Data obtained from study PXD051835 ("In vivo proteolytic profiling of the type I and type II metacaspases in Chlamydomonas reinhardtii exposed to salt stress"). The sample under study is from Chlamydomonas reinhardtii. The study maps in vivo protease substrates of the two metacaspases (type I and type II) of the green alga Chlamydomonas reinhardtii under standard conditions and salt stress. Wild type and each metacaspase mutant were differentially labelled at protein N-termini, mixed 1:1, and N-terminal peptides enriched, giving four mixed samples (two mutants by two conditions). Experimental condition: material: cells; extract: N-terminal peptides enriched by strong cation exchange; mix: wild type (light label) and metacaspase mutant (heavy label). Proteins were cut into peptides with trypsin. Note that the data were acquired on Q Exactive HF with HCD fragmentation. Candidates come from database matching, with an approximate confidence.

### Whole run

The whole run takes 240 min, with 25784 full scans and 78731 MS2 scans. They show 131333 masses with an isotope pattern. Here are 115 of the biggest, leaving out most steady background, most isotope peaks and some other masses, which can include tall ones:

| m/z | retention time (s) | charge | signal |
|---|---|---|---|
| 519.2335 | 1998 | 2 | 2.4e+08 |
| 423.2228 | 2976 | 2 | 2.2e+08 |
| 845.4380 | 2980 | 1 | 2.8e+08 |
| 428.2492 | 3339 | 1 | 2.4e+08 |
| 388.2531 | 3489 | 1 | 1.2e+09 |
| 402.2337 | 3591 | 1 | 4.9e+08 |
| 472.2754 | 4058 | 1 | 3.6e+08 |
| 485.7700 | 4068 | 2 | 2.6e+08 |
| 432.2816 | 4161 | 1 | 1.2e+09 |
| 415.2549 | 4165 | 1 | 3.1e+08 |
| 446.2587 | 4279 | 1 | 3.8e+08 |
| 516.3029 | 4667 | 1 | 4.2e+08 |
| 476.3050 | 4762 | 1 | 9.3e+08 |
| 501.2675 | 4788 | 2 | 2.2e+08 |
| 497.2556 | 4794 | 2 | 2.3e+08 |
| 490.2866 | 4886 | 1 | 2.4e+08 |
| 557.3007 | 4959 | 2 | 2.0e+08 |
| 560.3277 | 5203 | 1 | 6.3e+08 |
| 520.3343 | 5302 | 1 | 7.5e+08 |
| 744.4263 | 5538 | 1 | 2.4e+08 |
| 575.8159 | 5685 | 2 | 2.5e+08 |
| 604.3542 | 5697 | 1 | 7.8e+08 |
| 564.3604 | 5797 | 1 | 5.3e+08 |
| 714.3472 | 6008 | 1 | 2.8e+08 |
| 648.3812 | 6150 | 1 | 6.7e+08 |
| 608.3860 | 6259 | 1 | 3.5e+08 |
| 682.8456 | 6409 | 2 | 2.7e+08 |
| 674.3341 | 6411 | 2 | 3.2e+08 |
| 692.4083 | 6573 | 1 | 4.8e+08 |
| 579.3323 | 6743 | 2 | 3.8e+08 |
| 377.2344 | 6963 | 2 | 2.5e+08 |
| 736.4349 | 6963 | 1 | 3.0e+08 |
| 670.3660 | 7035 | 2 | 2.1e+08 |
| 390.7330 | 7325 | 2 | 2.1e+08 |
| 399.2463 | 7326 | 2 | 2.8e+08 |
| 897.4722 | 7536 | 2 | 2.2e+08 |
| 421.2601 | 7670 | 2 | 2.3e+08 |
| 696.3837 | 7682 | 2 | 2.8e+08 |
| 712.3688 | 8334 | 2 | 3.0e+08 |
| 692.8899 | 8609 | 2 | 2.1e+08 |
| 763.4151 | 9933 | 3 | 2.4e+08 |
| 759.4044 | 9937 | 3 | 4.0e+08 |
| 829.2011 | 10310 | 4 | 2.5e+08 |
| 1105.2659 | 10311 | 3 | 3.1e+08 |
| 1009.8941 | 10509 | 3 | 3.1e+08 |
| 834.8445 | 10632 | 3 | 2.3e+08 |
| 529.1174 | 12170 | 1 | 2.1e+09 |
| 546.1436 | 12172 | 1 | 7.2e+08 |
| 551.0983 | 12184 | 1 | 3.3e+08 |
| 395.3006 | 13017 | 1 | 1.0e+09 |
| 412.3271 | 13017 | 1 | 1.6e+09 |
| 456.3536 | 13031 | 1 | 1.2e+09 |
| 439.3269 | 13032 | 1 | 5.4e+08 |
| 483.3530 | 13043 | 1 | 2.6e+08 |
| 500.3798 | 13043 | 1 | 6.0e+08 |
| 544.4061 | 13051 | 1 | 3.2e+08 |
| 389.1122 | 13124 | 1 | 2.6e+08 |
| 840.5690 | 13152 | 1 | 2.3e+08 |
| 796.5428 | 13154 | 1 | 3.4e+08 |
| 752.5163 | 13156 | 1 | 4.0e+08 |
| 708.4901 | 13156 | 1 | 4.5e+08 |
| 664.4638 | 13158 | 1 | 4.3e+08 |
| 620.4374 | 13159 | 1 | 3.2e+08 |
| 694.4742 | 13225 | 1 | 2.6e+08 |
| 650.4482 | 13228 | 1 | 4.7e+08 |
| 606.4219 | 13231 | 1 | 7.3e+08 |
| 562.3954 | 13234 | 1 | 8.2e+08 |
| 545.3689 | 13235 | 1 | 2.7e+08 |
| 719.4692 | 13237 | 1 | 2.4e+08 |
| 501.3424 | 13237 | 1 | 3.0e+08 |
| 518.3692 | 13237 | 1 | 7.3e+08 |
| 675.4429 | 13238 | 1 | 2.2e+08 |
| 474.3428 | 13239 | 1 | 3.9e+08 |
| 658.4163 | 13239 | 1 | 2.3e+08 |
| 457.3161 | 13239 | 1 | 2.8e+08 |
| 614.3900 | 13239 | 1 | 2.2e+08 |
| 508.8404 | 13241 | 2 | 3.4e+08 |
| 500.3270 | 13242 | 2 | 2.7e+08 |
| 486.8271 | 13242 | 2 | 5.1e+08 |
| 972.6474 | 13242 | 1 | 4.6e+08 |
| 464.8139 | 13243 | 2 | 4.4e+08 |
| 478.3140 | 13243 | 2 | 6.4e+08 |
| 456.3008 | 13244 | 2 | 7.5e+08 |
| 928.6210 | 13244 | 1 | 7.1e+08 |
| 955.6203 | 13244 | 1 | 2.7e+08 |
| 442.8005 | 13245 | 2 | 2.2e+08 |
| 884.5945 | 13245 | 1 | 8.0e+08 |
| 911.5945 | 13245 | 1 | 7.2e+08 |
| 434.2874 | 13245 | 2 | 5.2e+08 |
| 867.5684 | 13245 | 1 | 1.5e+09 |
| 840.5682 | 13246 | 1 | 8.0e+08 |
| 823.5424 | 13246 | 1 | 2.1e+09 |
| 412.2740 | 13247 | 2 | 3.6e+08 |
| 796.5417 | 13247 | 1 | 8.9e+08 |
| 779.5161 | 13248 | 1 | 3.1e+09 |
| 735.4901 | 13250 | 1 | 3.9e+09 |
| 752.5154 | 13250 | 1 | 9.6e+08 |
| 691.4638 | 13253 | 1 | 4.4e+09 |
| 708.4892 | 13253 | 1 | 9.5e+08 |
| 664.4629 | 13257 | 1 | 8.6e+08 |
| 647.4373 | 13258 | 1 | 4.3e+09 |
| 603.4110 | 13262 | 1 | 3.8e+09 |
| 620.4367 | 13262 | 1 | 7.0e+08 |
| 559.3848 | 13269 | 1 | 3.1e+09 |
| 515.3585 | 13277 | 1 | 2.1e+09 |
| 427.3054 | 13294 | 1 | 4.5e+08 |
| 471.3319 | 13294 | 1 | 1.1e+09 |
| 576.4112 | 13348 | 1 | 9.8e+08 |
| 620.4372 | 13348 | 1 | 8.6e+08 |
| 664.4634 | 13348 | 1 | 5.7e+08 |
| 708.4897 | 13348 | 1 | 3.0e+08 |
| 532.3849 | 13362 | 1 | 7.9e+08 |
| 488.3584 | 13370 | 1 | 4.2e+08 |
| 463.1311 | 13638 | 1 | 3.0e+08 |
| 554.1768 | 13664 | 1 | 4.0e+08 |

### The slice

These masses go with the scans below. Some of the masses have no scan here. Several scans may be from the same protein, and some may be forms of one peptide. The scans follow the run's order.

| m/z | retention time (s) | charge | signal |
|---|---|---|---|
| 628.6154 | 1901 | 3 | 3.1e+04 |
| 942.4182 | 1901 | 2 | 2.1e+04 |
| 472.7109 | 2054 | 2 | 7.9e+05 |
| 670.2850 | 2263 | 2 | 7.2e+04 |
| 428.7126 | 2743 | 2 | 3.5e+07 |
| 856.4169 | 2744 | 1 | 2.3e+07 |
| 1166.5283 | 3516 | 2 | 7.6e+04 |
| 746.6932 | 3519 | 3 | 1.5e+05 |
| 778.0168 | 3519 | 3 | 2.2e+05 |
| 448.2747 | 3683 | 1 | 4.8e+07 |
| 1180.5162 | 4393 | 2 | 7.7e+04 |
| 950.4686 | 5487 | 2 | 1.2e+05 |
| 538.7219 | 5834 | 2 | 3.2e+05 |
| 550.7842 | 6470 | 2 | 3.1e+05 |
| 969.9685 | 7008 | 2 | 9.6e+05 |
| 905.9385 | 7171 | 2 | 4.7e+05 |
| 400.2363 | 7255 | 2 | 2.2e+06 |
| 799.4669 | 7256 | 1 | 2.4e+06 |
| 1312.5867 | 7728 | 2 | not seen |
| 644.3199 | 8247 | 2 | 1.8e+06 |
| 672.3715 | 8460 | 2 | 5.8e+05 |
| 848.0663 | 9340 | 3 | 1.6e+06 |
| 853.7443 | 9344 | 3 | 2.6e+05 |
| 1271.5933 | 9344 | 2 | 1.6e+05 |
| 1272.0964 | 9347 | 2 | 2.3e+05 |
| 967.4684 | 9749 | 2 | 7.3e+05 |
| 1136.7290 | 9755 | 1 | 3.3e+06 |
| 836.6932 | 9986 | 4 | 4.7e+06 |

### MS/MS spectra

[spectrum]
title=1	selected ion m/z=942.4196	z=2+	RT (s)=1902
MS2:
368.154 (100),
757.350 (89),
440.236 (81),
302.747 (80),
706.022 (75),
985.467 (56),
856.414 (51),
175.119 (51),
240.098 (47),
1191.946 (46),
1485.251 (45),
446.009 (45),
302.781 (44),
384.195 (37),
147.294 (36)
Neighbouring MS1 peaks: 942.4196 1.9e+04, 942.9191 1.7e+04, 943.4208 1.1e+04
Peptide matches:
- [Gln->pyro-Glu]-QQQQQQM[Oxidation]EVSTEGAHR (90%)
Source protein: Uncharacterized protein (CHLRE_06g252850v5, A0A2K3DM22)
Peak assignments: 175.119 -> y1 | 240.098 -> b2 | 368.154 -> b3 | 440.236 -> y4 | 757.350 -> y7 | 856.414 -> y8 | 985.467 -> y9

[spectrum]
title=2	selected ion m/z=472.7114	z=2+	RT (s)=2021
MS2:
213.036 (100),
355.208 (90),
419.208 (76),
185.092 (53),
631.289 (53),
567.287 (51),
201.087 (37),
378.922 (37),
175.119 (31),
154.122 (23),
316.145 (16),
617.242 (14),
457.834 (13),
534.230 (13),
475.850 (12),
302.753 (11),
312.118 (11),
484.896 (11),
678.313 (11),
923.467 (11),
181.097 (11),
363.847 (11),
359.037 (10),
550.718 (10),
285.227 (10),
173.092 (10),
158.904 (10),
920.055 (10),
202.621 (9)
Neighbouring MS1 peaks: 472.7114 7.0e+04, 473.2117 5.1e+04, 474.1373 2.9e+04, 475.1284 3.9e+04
Peptide matches:
- [Acetyl]-AAEPDPM[Oxidation]R (85%)
Source protein: Protein kinase domain-containing protein (CHLRE_11g481000v5, A0A2K3D8P8)
Peak assignments: 175.119 -> y1 | 185.092 -> b2 | 316.145 -> y5++ | 355.208 -> y3-CH4SO | 419.208 -> y3 | 534.230 -> y4 | 567.287 -> y5-CH4SO | 631.289 -> y5

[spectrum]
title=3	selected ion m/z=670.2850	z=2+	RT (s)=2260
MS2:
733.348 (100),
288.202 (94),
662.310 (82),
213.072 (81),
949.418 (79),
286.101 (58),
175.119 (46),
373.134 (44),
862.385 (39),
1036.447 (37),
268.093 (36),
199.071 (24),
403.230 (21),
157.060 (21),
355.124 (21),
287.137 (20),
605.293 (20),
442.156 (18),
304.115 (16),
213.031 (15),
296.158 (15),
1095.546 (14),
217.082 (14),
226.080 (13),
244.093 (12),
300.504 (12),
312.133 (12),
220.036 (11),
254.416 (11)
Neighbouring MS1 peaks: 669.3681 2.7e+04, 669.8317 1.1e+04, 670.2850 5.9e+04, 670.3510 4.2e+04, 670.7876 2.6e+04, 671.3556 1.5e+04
Peptide matches:
- [Acetyl]-SSSSSEAGSDDLR (99%)
Source protein: Uncharacterized protein (CHLRE_02g082100v5, A0A2K3E0L5)
Peak assignments: 175.119 -> y1 | 199.071 -> b2-H2O | 217.082 -> b2 | 286.101 -> b3-H2O | 288.202 -> y2 | 304.115 -> b3 | 373.134 -> b4-H2O | 403.230 -> y3 | 605.293 -> y5 | 662.310 -> y6 | 733.348 -> y7 | 862.385 -> y8 | 949.418 -> y9 | 1036.447 -> y10

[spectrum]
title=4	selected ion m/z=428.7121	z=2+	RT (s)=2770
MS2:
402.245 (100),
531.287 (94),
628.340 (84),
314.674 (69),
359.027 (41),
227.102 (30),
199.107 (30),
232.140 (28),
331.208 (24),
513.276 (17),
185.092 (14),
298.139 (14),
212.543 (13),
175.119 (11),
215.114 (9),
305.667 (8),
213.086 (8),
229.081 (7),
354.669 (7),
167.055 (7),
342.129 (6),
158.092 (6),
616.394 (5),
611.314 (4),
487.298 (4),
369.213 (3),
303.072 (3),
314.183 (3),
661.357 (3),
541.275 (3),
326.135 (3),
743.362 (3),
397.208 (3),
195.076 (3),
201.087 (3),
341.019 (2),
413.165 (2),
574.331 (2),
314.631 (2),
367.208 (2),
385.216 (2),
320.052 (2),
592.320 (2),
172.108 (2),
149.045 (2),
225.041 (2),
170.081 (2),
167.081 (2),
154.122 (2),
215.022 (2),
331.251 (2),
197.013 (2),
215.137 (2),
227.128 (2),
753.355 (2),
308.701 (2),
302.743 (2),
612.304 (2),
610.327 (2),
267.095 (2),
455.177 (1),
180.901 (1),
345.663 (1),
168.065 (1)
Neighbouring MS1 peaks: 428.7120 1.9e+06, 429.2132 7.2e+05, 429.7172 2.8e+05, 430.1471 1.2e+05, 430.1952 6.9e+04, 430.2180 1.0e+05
Peptide matches:
- [Acetyl]-ADPEAVGR (99%)
Source protein: Uncharacterized protein (CHLRE_07g316000v5, A8I6D1)
Peak assignments: 158.092 -> y1-NH3 | 175.119 -> y1 | 185.092 -> internal DP-CO | 199.107 -> internal PE-CO | 201.087 -> a2 | 213.086 -> internal DP | 215.114 -> y2-NH3 | 227.102 -> internal PE | 229.081 -> b2 | 232.140 -> y2 | 298.139 -> a3 | 305.667 -> y6-H2O++ | 314.183 -> y3-NH3 | 314.674 -> y6++ | 326.135 -> b3 | 331.208 -> y3 | 342.129 -> internal DPE | 385.216 -> y4-NH3 | 397.208 -> internal PEAV | 402.245 -> y4 | 413.165 -> internal DPEA | 455.177 -> b4 | 513.276 -> y5-H2O | 531.287 -> y5 | 610.327 -> y6-H2O | 611.314 -> y6-NH3 | 628.340 -> y6 | 743.362 -> y7

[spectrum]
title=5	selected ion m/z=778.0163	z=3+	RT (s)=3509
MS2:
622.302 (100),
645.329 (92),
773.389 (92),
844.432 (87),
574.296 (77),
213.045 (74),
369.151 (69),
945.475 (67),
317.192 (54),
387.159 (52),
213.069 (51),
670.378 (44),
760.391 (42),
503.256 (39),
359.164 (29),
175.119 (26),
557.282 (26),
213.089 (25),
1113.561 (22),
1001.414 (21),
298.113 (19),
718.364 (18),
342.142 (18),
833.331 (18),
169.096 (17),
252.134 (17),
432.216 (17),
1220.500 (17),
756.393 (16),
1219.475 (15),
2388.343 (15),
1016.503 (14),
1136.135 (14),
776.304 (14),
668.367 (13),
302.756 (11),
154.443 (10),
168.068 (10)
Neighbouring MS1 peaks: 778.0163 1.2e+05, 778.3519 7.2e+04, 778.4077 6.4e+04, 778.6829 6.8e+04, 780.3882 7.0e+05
Peptide matches:
- SGGGGAPSSSGTSDGGPATAQAAADAAR (90%)
Source protein: Cytochrome P450 (CHLRE_08g384000v5, A0A2K3DI95)
Peak assignments: 169.096 -> internal AP | 175.119 -> y1 | 252.134 -> y5++ | 298.113 -> b5-H2O | 317.192 -> y3 | 359.164 -> a6 | 369.151 -> b6-H2O | 387.159 -> b6 | 432.216 -> y4 | 503.256 -> y5 | 557.282 -> y12++ | 574.296 -> y6 | 645.329 -> y7 | 773.389 -> y8 | 844.432 -> y9 | 945.475 -> y10 | 1016.503 -> y11 | 1113.561 -> y12 | 1219.475 -> b16

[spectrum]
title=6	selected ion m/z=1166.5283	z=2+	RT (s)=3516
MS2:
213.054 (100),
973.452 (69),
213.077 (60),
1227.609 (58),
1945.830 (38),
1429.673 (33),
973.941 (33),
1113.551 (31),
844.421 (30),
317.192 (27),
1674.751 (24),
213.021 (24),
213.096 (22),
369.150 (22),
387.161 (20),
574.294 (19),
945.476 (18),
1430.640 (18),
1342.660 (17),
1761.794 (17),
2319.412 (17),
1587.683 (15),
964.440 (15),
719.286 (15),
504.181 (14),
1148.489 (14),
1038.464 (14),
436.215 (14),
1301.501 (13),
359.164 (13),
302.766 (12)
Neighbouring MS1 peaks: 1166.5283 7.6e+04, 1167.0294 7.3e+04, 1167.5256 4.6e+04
The same neutral mass as scan 5, in a different charge state and at about the same time. Recurring here: that scan's b6, y3, y6, y9, y10 and y12.
Peptide matches:
- SGGGGAPSSSGTSDGGPATAQAAADAAR (90%)
Source protein: Cytochrome P450 (CHLRE_08g384000v5, A0A2K3DI95)
Peak assignments: 317.192 -> y3 | 359.164 -> a6 | 369.150 -> b6-H2O | 387.161 -> b6 | 574.294 -> y6 | 844.421 -> y9 | 945.476 -> y10 | 964.440 -> y22-H2O++ | 973.452 -> y22++ | 1113.551 -> y12 | 1227.609 -> y14 | 1342.660 -> y15 | 1429.673 -> y16 | 1674.751 -> y19 | 1761.794 -> y20

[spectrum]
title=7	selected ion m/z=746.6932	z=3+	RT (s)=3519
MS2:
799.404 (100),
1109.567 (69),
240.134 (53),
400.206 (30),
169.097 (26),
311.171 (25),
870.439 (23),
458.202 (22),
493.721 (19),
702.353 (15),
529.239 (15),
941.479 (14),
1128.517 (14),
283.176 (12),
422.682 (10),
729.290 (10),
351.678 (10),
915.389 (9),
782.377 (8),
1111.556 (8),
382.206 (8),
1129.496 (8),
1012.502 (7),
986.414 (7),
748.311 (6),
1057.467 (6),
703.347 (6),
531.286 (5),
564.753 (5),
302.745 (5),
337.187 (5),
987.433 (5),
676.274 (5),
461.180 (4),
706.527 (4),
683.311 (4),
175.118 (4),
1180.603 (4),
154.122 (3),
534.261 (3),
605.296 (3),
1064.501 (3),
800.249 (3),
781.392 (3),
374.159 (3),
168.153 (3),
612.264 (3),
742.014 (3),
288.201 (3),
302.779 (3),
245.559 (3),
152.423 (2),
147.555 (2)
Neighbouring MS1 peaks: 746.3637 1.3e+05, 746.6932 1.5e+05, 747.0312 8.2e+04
Peptide matches:
- M[Oxidation]AGGQSGAAPAAAAPAAAPPAAGSSGR picked at isotope +1 (99%)
Source protein: RRM domain-containing protein (CHLRE_12g499750v5, A0A2K3D3A9)
Peak assignments: 169.097 -> internal AP | 175.118 -> y1 | 240.134 -> internal AAP | 311.171 -> internal AAPA | 337.187 -> internal AAPP | 351.678 -> y8++ | 382.206 -> internal PAAAA | 400.206 -> y9++ | 461.180 -> b5 | 534.261 -> y6 | 605.296 -> y7 | 676.274 -> b8 | 683.311 -> b9-CH4SO | 702.353 -> y8 | 729.290 -> b9-H2O | 781.392 -> y9-H2O | 782.377 -> y9-NH3 | 799.404 -> y9 | 870.439 -> y10 | 915.389 -> b11 | 941.479 -> y11 | 1012.502 -> y12 | 1057.467 -> b13 | 1064.501 -> b14-CH4SO | 1109.567 -> y13 | 1128.517 -> b14 | 1180.603 -> y14

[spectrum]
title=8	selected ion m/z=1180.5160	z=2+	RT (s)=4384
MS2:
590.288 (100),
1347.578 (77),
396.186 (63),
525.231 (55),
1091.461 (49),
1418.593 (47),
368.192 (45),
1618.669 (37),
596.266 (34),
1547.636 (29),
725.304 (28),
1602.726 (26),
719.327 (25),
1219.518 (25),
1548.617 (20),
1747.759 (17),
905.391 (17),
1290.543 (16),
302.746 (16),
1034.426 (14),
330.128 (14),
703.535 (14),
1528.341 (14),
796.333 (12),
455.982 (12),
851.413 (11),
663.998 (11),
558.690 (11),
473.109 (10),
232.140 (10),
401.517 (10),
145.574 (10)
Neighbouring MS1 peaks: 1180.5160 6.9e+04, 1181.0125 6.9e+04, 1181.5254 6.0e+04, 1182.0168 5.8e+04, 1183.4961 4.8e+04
Peptide matches:
- QQGVEAEAEAGAQGEGEEPSSSGR (99%)
Source protein: Uncharacterized protein (CHLRE_13g573000v5, A0A2K3CZT3)
Peak assignments: 232.140 -> y2 | 330.128 -> internal EAE | 396.186 -> b4-NH3 | 525.231 -> b5-NH3 | 590.288 -> y6 | 596.266 -> b6-NH3 | 719.327 -> y7 | 725.304 -> b7-NH3 | 796.333 -> b8-NH3 | 905.391 -> y9 | 1034.426 -> y10 | 1091.461 -> y11 | 1219.518 -> y12 | 1290.543 -> y13 | 1347.578 -> y14 | 1418.593 -> y15 | 1547.636 -> y16 | 1618.669 -> y17 | 1747.759 -> y18

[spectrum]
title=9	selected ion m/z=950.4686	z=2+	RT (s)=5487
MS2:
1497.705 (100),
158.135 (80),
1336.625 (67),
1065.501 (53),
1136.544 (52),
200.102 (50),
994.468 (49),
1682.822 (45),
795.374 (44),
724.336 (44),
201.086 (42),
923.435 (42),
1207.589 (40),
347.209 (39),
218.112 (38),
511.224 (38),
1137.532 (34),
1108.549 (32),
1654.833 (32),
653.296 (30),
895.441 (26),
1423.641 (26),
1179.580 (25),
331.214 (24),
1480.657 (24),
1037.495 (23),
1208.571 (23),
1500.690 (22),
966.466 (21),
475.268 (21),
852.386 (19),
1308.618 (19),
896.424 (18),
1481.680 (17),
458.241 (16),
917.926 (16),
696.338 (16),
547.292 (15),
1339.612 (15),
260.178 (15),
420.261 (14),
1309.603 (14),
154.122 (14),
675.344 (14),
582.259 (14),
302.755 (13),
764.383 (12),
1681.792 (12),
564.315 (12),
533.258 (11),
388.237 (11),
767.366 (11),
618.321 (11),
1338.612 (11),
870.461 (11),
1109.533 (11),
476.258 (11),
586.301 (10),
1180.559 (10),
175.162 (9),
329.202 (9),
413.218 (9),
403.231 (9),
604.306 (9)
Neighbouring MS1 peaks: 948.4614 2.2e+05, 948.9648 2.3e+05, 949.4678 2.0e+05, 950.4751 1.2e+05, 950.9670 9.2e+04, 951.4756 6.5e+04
Peptide matches: no reliable match

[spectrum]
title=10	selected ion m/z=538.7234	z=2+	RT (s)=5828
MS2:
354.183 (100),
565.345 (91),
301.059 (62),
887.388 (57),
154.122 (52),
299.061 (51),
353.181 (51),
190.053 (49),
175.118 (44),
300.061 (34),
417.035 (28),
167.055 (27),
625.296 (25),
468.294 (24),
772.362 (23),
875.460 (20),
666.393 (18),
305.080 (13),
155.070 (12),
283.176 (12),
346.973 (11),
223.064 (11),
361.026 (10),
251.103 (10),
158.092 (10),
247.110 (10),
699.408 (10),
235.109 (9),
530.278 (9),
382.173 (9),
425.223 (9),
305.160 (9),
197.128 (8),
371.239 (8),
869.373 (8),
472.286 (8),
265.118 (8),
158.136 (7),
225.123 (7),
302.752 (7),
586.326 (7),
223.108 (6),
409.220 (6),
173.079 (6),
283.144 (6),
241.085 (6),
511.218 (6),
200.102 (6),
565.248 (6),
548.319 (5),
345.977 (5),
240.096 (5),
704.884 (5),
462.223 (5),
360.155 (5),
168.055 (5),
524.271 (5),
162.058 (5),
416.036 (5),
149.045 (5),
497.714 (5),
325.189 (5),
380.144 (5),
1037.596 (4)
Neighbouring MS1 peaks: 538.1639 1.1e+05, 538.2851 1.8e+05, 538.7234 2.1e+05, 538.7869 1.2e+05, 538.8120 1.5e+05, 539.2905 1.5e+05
Peptide matches:
- [Acetyl]-M[Oxidation]DFSESFR (99%)
Source protein: Uncharacterized protein (CHLRE_13g567150v5, A0A2K3CZH2)
Peak assignments: 158.092 -> y1-NH3 | 162.058 -> a1 | 175.118 -> y1 | 190.053 -> b1 | 305.080 -> b2 | 305.160 -> y2-NH3 | 409.220 -> y3 | 625.296 -> y5 | 772.362 -> y6 | 869.373 -> y7-H2O | 887.388 -> y7

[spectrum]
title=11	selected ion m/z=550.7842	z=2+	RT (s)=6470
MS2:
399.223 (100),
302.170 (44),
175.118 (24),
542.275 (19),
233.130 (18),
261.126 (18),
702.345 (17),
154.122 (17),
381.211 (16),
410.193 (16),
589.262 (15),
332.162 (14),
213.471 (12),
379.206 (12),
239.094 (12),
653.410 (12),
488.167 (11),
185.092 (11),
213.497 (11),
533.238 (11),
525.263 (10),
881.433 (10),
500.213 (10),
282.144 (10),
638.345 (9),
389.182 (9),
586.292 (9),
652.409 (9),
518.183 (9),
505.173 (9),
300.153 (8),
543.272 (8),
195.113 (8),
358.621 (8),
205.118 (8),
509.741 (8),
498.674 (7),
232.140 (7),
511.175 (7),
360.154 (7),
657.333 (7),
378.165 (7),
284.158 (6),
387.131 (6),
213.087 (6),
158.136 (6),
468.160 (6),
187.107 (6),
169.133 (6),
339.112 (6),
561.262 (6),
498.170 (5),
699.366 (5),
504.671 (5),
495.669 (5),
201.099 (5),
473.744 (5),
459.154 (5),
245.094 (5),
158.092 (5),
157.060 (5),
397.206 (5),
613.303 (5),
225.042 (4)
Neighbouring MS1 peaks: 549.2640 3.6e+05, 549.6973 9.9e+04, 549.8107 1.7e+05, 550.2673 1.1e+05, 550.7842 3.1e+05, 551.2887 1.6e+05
Peptide matches:
- M[Oxidation]LAEGALPPSV (90%)
Source protein: Methylenetetrahydrofolate reductase (NAD(P)H) (CHLRE_16g676600v5, A0A2K3CVC3)
Peak assignments: 185.092 -> internal PS | 187.107 -> y2-H2O | 195.113 -> internal PP | 205.118 -> y2 | 233.130 -> a2 | 261.126 -> b2 | 282.144 -> internal PPS | 284.158 -> y3-H2O | 302.170 -> y3 | 332.162 -> b3 | 381.211 -> y4-H2O | 397.206 -> b4-CH4SO | 399.223 -> y4 | 500.213 -> b5-H2O | 525.263 -> b6-CH4SO | 542.275 -> parent-NH3++ | 589.262 -> b6 | 638.345 -> b7-CH4SO | 702.345 -> b7

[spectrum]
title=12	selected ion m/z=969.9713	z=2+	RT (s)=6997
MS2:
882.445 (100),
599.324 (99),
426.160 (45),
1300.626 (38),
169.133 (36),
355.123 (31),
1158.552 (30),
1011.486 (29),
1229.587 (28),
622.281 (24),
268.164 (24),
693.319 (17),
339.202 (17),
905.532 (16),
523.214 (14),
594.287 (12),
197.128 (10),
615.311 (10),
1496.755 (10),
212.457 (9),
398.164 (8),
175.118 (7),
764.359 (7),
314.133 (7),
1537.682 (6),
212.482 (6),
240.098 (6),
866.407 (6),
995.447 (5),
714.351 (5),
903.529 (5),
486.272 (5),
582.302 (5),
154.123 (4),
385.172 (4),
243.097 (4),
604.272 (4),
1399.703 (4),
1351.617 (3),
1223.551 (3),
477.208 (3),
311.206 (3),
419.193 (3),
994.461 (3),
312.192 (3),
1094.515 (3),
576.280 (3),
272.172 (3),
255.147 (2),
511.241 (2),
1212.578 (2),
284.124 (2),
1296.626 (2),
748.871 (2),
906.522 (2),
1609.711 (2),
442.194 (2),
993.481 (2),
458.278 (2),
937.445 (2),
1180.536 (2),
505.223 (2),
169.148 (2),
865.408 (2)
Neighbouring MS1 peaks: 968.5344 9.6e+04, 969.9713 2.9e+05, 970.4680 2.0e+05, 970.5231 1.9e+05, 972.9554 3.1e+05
Peptide matches:
- QQDAPVAAFEPADPNNVR (99%)
Source protein: Dynein axonemal assembly factor 10 (dnaaf10, A8J3F6)
Peak assignments: 169.133 -> internal PV-CO | 175.118 -> y1 | 197.128 -> internal PV | 240.098 -> b2-NH3 | 268.164 -> internal APV | 284.124 -> internal DAP | 339.202 -> internal APVA | 355.123 -> b3-NH3 | 398.164 -> internal ADPN | 419.193 -> internal AAFE | 426.160 -> b4-NH3 | 486.272 -> internal PVAAF | 523.214 -> b5-NH3 | 582.302 -> y5-NH3 | 599.324 -> y5 | 615.311 -> internal PVAAFE | 622.281 -> b6-NH3 | 693.319 -> b7-NH3 | 714.351 -> y6 | 748.871 -> y14++ | 764.359 -> b8-NH3 | 865.408 -> y8-NH3 | 882.445 -> y8 | 993.481 -> y9-H2O | 994.461 -> y9-NH3 | 1011.486 -> y9 | 1158.552 -> y10 | 1229.587 -> y11 | 1300.626 -> y12 | 1399.703 -> y13 | 1496.755 -> y14

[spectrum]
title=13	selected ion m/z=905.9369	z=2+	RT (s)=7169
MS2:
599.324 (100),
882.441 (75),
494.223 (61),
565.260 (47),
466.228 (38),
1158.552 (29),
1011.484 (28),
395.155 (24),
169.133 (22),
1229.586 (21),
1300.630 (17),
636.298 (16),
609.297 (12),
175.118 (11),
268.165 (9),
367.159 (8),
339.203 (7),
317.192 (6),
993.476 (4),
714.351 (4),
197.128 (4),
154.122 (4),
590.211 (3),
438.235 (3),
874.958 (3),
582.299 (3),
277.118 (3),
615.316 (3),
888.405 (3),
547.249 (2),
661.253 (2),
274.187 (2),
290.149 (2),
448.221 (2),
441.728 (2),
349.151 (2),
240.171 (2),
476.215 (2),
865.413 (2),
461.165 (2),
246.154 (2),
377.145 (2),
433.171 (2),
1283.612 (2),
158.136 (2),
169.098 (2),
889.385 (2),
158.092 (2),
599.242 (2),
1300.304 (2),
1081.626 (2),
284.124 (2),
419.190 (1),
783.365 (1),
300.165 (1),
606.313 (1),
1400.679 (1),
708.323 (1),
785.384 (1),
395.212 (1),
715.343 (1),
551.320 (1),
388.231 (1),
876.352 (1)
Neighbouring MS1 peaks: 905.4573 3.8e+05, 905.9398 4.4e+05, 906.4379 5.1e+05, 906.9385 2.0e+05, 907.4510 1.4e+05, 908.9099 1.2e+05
Relative to scan 12, the neutral mass is about 128.07 Da lighter. The peaks in common include that scan's y1, y5, y6, y8, y9, y10, y11 and y12.
Peptide matches:
- QDAPVAAFEPADPNNVR (99%)
Source protein: Dynein axonemal assembly factor 10 (dnaaf10, A8J3F6)
Peak assignments: 158.092 -> y1-NH3 | 169.098 -> internal AP | 169.133 -> internal PV-CO | 175.118 -> y1 | 197.128 -> internal PV | 268.165 -> internal APV | 274.187 -> y2 | 277.118 -> internal FE | 284.124 -> internal DAP | 290.149 -> internal AAF | 339.203 -> internal APVA | 388.231 -> y3 | 395.155 -> b4-NH3 | 419.190 -> internal AAFE | 441.728 -> y8++ | 494.223 -> b5-NH3 | 565.260 -> b6-NH3 | 599.324 -> y5 | 615.316 -> internal PVAAFE | 636.298 -> b7-NH3 | 714.351 -> y6 | 783.365 -> b8-NH3 | 785.384 -> y7 | 865.413 -> y8-NH3 | 882.441 -> y8 | 993.476 -> y9-H2O | 1011.484 -> y9 | 1158.552 -> y10 | 1229.586 -> y11 | 1283.612 -> y12-NH3 | 1300.630 -> y12

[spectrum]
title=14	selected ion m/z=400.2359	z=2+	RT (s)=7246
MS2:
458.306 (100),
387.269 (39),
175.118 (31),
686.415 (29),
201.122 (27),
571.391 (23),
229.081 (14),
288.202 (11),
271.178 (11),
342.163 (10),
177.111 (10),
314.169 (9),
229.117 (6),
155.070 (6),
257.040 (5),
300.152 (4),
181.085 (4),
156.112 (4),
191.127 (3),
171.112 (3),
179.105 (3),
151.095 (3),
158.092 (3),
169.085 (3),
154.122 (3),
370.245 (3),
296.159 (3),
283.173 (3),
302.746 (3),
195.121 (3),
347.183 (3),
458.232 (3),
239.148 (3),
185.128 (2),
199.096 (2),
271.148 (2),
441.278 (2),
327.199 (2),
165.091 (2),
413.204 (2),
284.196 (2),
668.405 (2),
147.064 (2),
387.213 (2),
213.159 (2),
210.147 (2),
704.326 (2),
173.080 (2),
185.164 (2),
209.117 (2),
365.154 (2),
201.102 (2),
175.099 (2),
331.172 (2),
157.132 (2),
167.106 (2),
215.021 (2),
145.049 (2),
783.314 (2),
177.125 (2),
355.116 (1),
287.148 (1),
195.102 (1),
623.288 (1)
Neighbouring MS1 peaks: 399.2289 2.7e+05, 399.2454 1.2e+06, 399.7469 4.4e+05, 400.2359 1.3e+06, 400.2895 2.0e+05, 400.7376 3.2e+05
Peptide matches:
- [Acetyl]-ADLAVLR (99%)
Source protein: Uncharacterized protein (CHLRE_07g339050v5, A8ITH3)
Peak assignments: 157.132 -> internal LA-CO | 158.092 -> y1-NH3 | 171.112 -> internal AV | 175.118 -> y1 | 185.128 -> internal LA | 185.164 -> internal VL-CO | 201.122 -> internal DL-CO | 213.159 -> internal VL | 229.081 -> b2 | 229.117 -> internal DL | 271.178 -> y2-NH3 | 284.196 -> internal LAV | 288.202 -> y2 | 300.152 -> internal DLA | 314.169 -> a3 | 342.163 -> b3 | 370.245 -> y3-NH3 | 387.269 -> y3 | 413.204 -> b4 | 441.278 -> y4-NH3 | 458.306 -> y4 | 571.391 -> y5 | 668.405 -> y6-H2O | 686.415 -> y6

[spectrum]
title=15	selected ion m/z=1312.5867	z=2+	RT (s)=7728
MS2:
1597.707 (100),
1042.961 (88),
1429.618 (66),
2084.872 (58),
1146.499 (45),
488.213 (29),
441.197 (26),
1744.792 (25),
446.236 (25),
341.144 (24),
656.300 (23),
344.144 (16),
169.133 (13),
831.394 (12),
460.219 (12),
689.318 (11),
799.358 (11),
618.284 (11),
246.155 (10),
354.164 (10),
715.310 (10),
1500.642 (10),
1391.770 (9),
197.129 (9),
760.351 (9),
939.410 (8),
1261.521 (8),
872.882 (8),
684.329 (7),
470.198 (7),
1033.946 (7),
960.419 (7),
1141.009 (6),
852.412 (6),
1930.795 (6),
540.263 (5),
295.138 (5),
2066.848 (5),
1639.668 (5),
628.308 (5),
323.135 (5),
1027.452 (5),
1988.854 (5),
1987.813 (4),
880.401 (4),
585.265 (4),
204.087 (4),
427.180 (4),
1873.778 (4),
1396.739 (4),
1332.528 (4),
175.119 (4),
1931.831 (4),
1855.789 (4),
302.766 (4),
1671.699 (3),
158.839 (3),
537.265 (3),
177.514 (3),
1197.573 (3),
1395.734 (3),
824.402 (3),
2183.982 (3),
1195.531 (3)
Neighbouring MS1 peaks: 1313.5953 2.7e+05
Peptide matches:
- DDLPVPGGEFPAPADGEEAAAGDAEAR (99%)
Source protein: UDP-3-O-acyl-N-acetylglucosamine deacetylase (CHLRE_16g653350v5, A0A2K3CSZ9)
Peak assignments: 169.133 -> internal PV-CO | 175.119 -> y1 | 197.129 -> internal PV | 246.155 -> y2 | 341.144 -> internal PGGE | 344.144 -> b3 | 441.197 -> b4 | 446.236 -> y4 | 488.213 -> internal PGGEF | 537.265 -> internal PVPGGE | 540.263 -> b5 | 585.265 -> internal PGGEFP | 618.284 -> y6 | 689.318 -> y7 | 715.310 -> y15++ | 760.351 -> y8 | 799.358 -> y17++ | 831.394 -> y9 | 852.412 -> a9 | 872.882 -> y18++ | 880.401 -> b9 | 1033.946 -> y22-H2O++ | 1042.961 -> y22++ | 1141.009 -> y24++ | 1146.499 -> y12 | 1197.573 -> y25++ | 1261.521 -> y13 | 1429.618 -> y15 | 1500.642 -> y16 | 1597.707 -> y17 | 1744.792 -> y18 | 1855.789 -> y19-H2O | 2183.982 -> y23

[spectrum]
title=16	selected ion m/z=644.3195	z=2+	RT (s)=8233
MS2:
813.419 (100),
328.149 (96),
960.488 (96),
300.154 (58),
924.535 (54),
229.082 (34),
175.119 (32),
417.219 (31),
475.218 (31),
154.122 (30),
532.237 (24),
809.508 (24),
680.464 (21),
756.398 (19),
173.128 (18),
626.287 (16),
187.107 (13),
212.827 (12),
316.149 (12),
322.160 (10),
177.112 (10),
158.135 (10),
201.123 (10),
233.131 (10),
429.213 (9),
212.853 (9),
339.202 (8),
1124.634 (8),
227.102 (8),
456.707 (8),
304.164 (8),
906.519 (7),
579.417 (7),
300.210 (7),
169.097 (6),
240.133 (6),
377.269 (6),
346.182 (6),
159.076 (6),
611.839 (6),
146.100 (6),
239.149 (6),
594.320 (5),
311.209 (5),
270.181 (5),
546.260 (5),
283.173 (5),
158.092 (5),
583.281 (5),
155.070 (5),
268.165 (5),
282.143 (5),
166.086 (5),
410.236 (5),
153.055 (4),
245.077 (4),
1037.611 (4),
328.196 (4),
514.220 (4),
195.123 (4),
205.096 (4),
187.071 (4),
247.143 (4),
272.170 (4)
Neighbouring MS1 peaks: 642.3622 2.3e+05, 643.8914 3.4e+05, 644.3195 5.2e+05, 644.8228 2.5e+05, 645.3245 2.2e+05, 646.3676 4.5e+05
Peptide matches:
- [Acetyl]-ADVFGLPEAGNR (99%)
Source protein: Pre-mRNA processing factor 4 (PRP4)-like domain-containing protein (CHLRE_16g662852v5, A0A2K3CTQ1)
Peak assignments: 158.092 -> y1-NH3 | 175.119 -> y1 | 205.096 -> internal FG | 227.102 -> internal PE | 229.082 -> b2 | 247.143 -> internal VF | 268.165 -> internal GLP | 300.154 -> a3 | 304.164 -> internal VFG | 322.160 -> y6++ | 328.149 -> b3 | 346.182 -> y3 | 417.219 -> y4 | 475.218 -> b4 | 532.237 -> b5 | 546.260 -> y5 | 626.287 -> y6-NH3 | 756.398 -> y7 | 813.419 -> y8 | 960.488 -> y9

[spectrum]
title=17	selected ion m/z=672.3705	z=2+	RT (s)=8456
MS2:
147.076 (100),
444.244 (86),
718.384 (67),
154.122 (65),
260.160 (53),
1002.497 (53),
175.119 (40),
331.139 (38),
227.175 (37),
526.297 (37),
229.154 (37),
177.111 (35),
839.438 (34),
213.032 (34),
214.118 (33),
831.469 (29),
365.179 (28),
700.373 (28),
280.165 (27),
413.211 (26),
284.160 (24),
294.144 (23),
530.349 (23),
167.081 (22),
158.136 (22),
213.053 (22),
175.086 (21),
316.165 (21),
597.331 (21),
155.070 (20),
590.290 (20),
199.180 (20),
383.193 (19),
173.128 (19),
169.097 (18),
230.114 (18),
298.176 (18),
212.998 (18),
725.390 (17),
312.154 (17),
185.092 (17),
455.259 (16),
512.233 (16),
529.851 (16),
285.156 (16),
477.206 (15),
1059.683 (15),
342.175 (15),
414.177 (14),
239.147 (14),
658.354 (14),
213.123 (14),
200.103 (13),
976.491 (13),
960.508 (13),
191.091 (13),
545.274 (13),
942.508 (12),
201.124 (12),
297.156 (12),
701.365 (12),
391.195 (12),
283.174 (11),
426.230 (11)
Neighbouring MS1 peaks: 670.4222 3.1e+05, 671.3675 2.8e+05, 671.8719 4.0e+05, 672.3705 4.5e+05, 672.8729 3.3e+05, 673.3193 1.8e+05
Peptide matches:
- AAAAGALAQNYIIP (98%)
Source protein: Methyltransferase FkbM domain-containing protein (CHLRE_12g488550v5, A0A2K3D290)
Peak assignments: 214.118 -> b3 | 229.154 -> y2 | 285.156 -> b4 | 342.175 -> b5 | 413.211 -> b6 | 526.297 -> b7 | 597.331 -> b8 | 725.390 -> b9 | 839.438 -> b10 | 1002.497 -> b11

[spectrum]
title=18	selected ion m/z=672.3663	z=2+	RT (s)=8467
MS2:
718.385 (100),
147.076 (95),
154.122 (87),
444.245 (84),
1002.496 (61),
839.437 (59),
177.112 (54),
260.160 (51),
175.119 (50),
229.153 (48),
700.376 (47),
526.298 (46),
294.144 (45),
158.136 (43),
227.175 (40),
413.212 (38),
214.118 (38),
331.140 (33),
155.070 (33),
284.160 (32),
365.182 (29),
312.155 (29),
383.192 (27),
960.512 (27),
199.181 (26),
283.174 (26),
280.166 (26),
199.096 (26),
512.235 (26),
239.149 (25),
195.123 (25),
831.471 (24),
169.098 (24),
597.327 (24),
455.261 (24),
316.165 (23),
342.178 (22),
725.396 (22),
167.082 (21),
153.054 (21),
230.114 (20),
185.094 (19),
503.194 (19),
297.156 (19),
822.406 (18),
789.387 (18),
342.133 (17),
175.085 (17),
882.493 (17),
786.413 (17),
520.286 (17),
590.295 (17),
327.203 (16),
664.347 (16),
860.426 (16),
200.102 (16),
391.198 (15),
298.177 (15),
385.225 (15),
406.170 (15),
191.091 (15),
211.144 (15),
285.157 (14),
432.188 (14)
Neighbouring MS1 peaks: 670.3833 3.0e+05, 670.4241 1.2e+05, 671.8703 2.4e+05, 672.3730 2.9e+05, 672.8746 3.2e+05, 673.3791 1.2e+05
Same precursor as scan 17 and at about the same time. Recurring here: scan 17's b5, b6, b7, b8, b9, b10, b11 and y2.
Peptide matches:
- AAAAGALAQNYIIP (98%)
Source protein: Methyltransferase FkbM domain-containing protein (CHLRE_12g488550v5, A0A2K3D290)
Peak assignments: 211.144 -> y2-H2O | 214.118 -> b3 | 229.153 -> y2 | 285.157 -> b4 | 342.178 -> b5 | 413.212 -> b6 | 526.298 -> b7 | 597.327 -> b8 | 725.396 -> b9 | 822.406 -> b10-NH3 | 839.437 -> b10 | 1002.496 -> b11

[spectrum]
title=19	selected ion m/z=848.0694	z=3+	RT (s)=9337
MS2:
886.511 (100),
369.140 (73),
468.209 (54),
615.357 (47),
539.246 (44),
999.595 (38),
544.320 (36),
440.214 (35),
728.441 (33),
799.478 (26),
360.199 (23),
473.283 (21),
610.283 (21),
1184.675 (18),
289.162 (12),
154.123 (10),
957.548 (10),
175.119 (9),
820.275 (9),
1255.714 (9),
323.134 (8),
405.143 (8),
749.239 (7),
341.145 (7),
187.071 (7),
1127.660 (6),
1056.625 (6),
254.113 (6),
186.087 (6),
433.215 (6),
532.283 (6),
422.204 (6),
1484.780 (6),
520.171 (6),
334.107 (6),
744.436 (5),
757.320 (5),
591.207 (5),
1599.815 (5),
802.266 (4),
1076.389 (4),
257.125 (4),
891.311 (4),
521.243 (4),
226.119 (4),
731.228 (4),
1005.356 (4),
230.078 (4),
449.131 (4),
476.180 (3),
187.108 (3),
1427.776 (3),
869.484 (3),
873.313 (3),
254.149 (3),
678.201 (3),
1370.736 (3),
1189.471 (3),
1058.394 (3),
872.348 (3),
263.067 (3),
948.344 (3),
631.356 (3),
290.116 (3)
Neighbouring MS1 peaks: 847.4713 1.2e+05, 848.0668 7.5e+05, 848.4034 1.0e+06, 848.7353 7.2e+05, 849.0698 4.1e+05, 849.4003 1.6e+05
Peptide matches:
- [Gln->pyro-Glu]-QAADVAAM[Oxidation]DADGGDAGQISALAALANR (99%)
Source protein: CP-type G domain-containing protein (CHLRE_12g533050v5, A0A2K3D4Y7)
Peak assignments: 175.119 -> y1 | 186.087 -> internal GQ | 187.071 -> internal AD | 226.119 -> a3 | 230.078 -> internal DGG | 254.113 -> b3 | 257.125 -> internal AGQ | 289.162 -> y2 | 290.116 -> internal AAM[Oxidation] | 334.107 -> internal AM[Oxidation]D | 341.145 -> a4 | 360.199 -> y3 | 369.140 -> b4 | 405.143 -> internal AAM[Oxidation]D | 440.214 -> a5 | 449.131 -> internal M[Oxidation]DAD | 468.209 -> b5 | 473.283 -> y4 | 539.246 -> b6 | 544.320 -> y5 | 610.283 -> b7 | 615.357 -> y6 | 728.441 -> y7 | 757.320 -> b8 | 799.478 -> y8 | 869.484 -> y9-NH3 | 872.348 -> b9 | 886.511 -> y9 | 999.595 -> y10 | 1127.660 -> y11 | 1184.675 -> y12 | 1255.714 -> y13 | 1370.736 -> y14 | 1484.780 -> y16 | 1599.815 -> y17

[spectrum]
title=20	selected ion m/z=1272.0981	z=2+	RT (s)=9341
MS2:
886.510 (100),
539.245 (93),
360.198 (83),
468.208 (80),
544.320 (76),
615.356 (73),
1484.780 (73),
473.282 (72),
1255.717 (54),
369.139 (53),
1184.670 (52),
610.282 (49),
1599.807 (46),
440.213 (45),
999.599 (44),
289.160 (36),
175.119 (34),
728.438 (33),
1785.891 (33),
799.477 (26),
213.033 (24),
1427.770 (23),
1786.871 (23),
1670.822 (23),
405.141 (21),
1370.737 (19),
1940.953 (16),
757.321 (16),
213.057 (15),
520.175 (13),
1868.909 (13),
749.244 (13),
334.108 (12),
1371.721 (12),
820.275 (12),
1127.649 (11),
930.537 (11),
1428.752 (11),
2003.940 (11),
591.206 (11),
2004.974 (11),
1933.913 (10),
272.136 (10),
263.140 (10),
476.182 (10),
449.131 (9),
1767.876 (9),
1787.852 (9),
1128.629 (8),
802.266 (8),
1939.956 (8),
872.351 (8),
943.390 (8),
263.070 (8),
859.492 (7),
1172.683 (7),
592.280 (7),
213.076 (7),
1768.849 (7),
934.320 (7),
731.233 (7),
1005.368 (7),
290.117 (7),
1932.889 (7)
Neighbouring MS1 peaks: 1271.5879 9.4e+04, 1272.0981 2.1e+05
Against scan 19, this peptide measures about 1.00 Da heavier. Recurring here: that scan's y9, y10, y11, y12, y13, y14, y16 and y17.
Peptide matches:
- QAADVAAMDADGGDAGQISALAALANR (90%)
Source protein: CP-type G domain-containing protein (CHLRE_12g533050v5, A0A2K3D4Y7)
Peak assignments: 175.119 -> y1 | 272.136 -> y2-NH3 | 289.160 -> y2 | 360.198 -> y3 | 369.139 -> b4-NH3 | 468.208 -> b5-NH3 | 473.282 -> y4 | 539.245 -> b6-NH3 | 544.320 -> y5 | 610.282 -> b7-NH3 | 615.356 -> y6 | 728.438 -> y7 | 799.477 -> y8 | 886.510 -> y9 | 999.599 -> y10 | 1127.649 -> y11 | 1184.670 -> y12 | 1255.717 -> y13 | 1370.737 -> y14 | 1427.770 -> y15 | 1484.780 -> y16 | 1599.807 -> y17 | 1767.876 -> y19-H2O | 1768.849 -> y19-NH3

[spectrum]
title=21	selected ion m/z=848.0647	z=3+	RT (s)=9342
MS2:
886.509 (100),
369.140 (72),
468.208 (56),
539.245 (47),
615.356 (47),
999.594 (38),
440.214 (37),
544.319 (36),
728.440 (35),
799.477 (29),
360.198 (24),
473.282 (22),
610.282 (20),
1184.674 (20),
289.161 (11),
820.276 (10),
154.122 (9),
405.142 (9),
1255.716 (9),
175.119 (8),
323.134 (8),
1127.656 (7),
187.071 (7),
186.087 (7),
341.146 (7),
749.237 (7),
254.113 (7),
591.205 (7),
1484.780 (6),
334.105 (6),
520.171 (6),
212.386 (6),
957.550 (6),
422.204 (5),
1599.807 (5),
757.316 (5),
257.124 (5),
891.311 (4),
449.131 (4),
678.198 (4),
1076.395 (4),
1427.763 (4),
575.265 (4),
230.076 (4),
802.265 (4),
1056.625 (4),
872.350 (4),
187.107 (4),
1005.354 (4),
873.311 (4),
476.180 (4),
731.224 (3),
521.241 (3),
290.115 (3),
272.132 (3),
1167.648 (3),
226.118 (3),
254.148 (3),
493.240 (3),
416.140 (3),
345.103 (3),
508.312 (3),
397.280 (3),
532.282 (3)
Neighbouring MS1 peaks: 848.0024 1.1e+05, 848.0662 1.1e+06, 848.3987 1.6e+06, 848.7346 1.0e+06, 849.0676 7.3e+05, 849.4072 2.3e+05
Same precursor as scan 19 and at about the same time. Recurring here: that scan's y8, y9, y10, y11, y12, y13, y16 and y17.
Peptide matches:
- [Gln->pyro-Glu]-QAADVAAM[Oxidation]DADGGDAGQISALAALANR (99%)
Source protein: CP-type G domain-containing protein (CHLRE_12g533050v5, A0A2K3D4Y7)
Peak assignments: 175.119 -> y1 | 186.087 -> internal GQ | 187.071 -> internal AD | 226.118 -> a3 | 230.076 -> internal DGG | 254.113 -> b3 | 257.124 -> internal AGQ | 272.132 -> y2-NH3 | 289.161 -> y2 | 290.115 -> internal AAM[Oxidation] | 334.105 -> internal AM[Oxidation]D | 341.146 -> a4 | 345.103 -> internal DGGD | 360.198 -> y3 | 369.140 -> b4 | 405.142 -> internal AAM[Oxidation]D | 440.214 -> a5 | 449.131 -> internal M[Oxidation]DAD | 468.208 -> b5 | 473.282 -> y4 | 539.245 -> b6 | 544.319 -> y5 | 610.282 -> b7 | 615.356 -> y6 | 728.440 -> y7 | 757.316 -> b8 | 799.477 -> y8 | 872.350 -> b9 | 886.509 -> y9 | 999.594 -> y10 | 1127.656 -> y11 | 1167.648 -> y12-NH3 | 1184.674 -> y12 | 1255.716 -> y13 | 1427.763 -> y15 | 1484.780 -> y16 | 1599.807 -> y17

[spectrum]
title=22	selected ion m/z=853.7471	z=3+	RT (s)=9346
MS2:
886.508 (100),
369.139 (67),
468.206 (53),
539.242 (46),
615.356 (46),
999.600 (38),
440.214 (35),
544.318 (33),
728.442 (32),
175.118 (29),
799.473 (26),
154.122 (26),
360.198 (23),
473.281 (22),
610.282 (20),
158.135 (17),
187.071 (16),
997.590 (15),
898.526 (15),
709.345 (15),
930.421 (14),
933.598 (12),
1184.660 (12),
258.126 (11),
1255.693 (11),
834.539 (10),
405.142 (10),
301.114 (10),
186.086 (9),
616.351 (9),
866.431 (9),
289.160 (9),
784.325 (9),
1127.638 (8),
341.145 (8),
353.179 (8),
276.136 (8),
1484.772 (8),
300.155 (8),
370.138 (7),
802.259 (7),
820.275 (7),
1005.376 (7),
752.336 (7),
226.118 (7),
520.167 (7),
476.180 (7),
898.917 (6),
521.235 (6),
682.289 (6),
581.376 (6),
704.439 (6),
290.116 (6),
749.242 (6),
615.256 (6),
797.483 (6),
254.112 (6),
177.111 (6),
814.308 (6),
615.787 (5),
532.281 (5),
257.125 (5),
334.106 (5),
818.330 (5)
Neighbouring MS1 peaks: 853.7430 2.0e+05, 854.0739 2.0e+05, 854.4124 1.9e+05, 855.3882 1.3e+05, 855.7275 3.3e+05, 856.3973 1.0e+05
Relative to scan 20, the neutral mass is about 16.04 Da heavier. The peaks in common include scan 20's y7, y8, y9, y10, y11, y12, y13 and y16.
Peptide matches:
- QAADVAAM[Oxidation]DADGGDAGQISALAALANR (99%)
Source protein: CP-type G domain-containing protein (CHLRE_12g533050v5, A0A2K3D4Y7)
Peak assignments: 175.118 -> y1 | 186.086 -> internal GQ | 187.071 -> internal AD | 254.112 -> b3-NH3 | 257.125 -> internal AGQ | 289.160 -> y2 | 290.116 -> internal AAM[Oxidation] | 301.114 -> internal ADGG | 334.106 -> internal AM[Oxidation]D | 360.198 -> y3 | 369.139 -> b4-NH3 | 405.142 -> internal AAM[Oxidation]D | 468.206 -> b5-NH3 | 473.281 -> y4 | 539.242 -> b6-NH3 | 544.318 -> y5 | 610.282 -> b7-NH3 | 615.356 -> y6 | 728.442 -> y7 | 799.473 -> y8 | 886.508 -> y9 | 999.600 -> y10 | 1127.638 -> y11 | 1184.660 -> y12 | 1255.693 -> y13 | 1484.772 -> y16

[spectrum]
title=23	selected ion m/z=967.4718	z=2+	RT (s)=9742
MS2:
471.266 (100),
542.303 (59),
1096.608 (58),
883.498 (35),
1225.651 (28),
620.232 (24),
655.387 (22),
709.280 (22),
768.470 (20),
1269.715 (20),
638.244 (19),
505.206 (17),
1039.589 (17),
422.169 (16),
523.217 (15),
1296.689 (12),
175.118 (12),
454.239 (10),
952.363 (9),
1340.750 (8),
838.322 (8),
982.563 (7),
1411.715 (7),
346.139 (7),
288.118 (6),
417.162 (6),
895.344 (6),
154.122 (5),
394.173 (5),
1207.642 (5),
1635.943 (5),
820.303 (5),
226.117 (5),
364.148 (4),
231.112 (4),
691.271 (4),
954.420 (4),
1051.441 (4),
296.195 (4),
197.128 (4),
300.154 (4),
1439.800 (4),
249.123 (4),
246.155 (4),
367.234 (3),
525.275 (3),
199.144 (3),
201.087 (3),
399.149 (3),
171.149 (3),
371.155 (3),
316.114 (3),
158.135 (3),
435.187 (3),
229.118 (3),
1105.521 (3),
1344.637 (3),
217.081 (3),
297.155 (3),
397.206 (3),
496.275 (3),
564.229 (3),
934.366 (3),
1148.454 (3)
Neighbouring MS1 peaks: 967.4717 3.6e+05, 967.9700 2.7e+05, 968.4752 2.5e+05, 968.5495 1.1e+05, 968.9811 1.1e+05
Peptide matches:
- [Gln->pyro-Glu]-QYFTDAEGGVDLLAPQAR (99%)
Source protein: 15-cis-phytoene synthase (PSY, Q6J214)
Peak assignments: 175.118 -> y1 | 201.087 -> internal AE | 217.081 -> internal TD | 226.117 -> internal PQ | 229.118 -> internal DL | 231.112 -> internal FT-H2O | 246.155 -> y2 | 249.123 -> internal FT | 288.118 -> internal TDA | 297.155 -> internal APQ | 316.114 -> internal DAE | 346.139 -> internal FTD-H2O | 364.148 -> internal FTD | 394.173 -> a3 | 417.162 -> internal TDAE | 422.169 -> b3 | 435.187 -> internal FTDA | 454.239 -> y4-NH3 | 471.266 -> y4 | 505.206 -> b4-H2O | 523.217 -> b4 | 525.275 -> y5-NH3 | 542.303 -> y5 | 620.232 -> b5-H2O | 638.244 -> b5 | 655.387 -> y6 | 691.271 -> b6-H2O | 709.280 -> b6 | 768.470 -> y7 | 838.322 -> b7 | 883.498 -> y8 | 895.344 -> b8 | 952.363 -> b9 | 982.563 -> y9 | 1039.589 -> y10 | 1051.441 -> b10 | 1096.608 -> y11 | 1148.454 -> b11-H2O | 1207.642 -> y12-H2O | 1225.651 -> y12 | 1296.689 -> y13 | 1411.715 -> y14

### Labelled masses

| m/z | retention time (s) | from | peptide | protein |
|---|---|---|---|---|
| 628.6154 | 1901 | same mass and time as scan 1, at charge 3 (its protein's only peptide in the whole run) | [Gln->pyro-Glu]-QQQQQQM[Oxidation]EVSTEGAHR | Uncharacterized protein (A0A2K3DM22) (rests on one peptide) |
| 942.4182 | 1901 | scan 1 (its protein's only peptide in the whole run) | [Gln->pyro-Glu]-QQQQQQM[Oxidation]EVSTEGAHR | Uncharacterized protein (A0A2K3DM22) (rests on one peptide) |
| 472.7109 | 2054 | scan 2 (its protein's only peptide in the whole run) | [Acetyl]-AAEPDPM[Oxidation]R | Protein kinase domain-containing protein (A0A2K3D8P8) (rests on one peptide) |
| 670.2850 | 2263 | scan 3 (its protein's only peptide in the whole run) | [Acetyl]-SSSSSEAGSDDLR | Uncharacterized protein (A0A2K3E0L5) (rests on one peptide) |
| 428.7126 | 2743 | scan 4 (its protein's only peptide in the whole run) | [Acetyl]-ADPEAVGR | Uncharacterized protein (A8I6D1) (rests on one peptide) |
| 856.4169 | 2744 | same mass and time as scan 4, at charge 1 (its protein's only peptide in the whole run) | [Acetyl]-ADPEAVGR | Uncharacterized protein (A8I6D1) (rests on one peptide) |
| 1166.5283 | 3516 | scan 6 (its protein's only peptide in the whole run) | SGGGGAPSSSGTSDGGPATAQAAADAAR | Cytochrome P450 (A0A2K3DI95) (rests on one peptide) |
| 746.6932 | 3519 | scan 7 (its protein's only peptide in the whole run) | M[Oxidation]AGGQSGAAPAAAAPAAAPPAAGSSGR picked at isotope +1 | RRM domain-containing protein (A0A2K3D3A9) (rests on one peptide) |
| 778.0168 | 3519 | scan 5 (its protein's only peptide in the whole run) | SGGGGAPSSSGTSDGGPATAQAAADAAR | Cytochrome P450 (A0A2K3DI95) (rests on one peptide) |
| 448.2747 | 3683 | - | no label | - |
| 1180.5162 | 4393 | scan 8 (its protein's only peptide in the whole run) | QQGVEAEAEAGAQGEGEEPSSSGR | Uncharacterized protein (A0A2K3CZT3) (rests on one peptide) |
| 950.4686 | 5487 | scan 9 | no label | - |
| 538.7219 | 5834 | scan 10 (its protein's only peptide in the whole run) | [Acetyl]-M[Oxidation]DFSESFR | Uncharacterized protein (A0A2K3CZH2) (rests on one peptide) |
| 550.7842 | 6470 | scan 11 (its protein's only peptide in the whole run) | M[Oxidation]LAEGALPPSV | Methylenetetrahydrofolate reductase (NAD(P)H) (A0A2K3CVC3) (rests on one peptide) |
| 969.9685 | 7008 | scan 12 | QQDAPVAAFEPADPNNVR | dnaaf10 |
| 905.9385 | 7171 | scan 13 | QDAPVAAFEPADPNNVR | dnaaf10 |
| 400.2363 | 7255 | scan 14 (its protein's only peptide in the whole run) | [Acetyl]-ADLAVLR | Uncharacterized protein (A8ITH3) (rests on one peptide) |
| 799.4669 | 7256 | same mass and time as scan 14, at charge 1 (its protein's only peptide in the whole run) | [Acetyl]-ADLAVLR | Uncharacterized protein (A8ITH3) (rests on one peptide) |
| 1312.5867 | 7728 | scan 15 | DDLPVPGGEFPAPADGEEAAAGDAEAR | UDP-3-O-acyl-N-acetylglucosamine deacetylase (A0A2K3CSZ9) |
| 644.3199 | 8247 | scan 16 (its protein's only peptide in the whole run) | [Acetyl]-ADVFGLPEAGNR | Pre-mRNA processing factor 4 (PRP4)-like domain-containing protein (A0A2K3CTQ1) (rests on one peptide) |
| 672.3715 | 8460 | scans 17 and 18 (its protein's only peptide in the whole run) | AAAAGALAQNYIIP | Methyltransferase FkbM domain-containing protein (A0A2K3D290) (rests on one peptide) |
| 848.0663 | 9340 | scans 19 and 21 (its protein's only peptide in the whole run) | [Gln->pyro-Glu]-QAADVAAM[Oxidation]DADGGDAGQISALAALANR | CP-type G domain-containing protein (A0A2K3D4Y7) (rests on one peptide) |
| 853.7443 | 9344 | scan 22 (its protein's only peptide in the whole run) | QAADVAAM[Oxidation]DADGGDAGQISALAALANR | CP-type G domain-containing protein (A0A2K3D4Y7) (rests on one peptide) |
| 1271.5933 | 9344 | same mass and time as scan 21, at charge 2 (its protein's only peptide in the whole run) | [Gln->pyro-Glu]-QAADVAAM[Oxidation]DADGGDAGQISALAALANR | CP-type G domain-containing protein (A0A2K3D4Y7) (rests on one peptide) |
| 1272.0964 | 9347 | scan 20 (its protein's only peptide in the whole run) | QAADVAAMDADGGDAGQISALAALANR | CP-type G domain-containing protein (A0A2K3D4Y7) (rests on one peptide) |
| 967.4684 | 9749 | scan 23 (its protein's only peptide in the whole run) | [Gln->pyro-Glu]-QYFTDAEGGVDLLAPQAR | PSY (rests on one peptide) |
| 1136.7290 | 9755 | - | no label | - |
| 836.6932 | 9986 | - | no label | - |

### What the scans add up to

- Scans 12 and 13: 2 peptides of Dynein axonemal assembly factor 10 (dnaaf10, A8J3F6). These scans cover residues 148-165 of its 358 residues.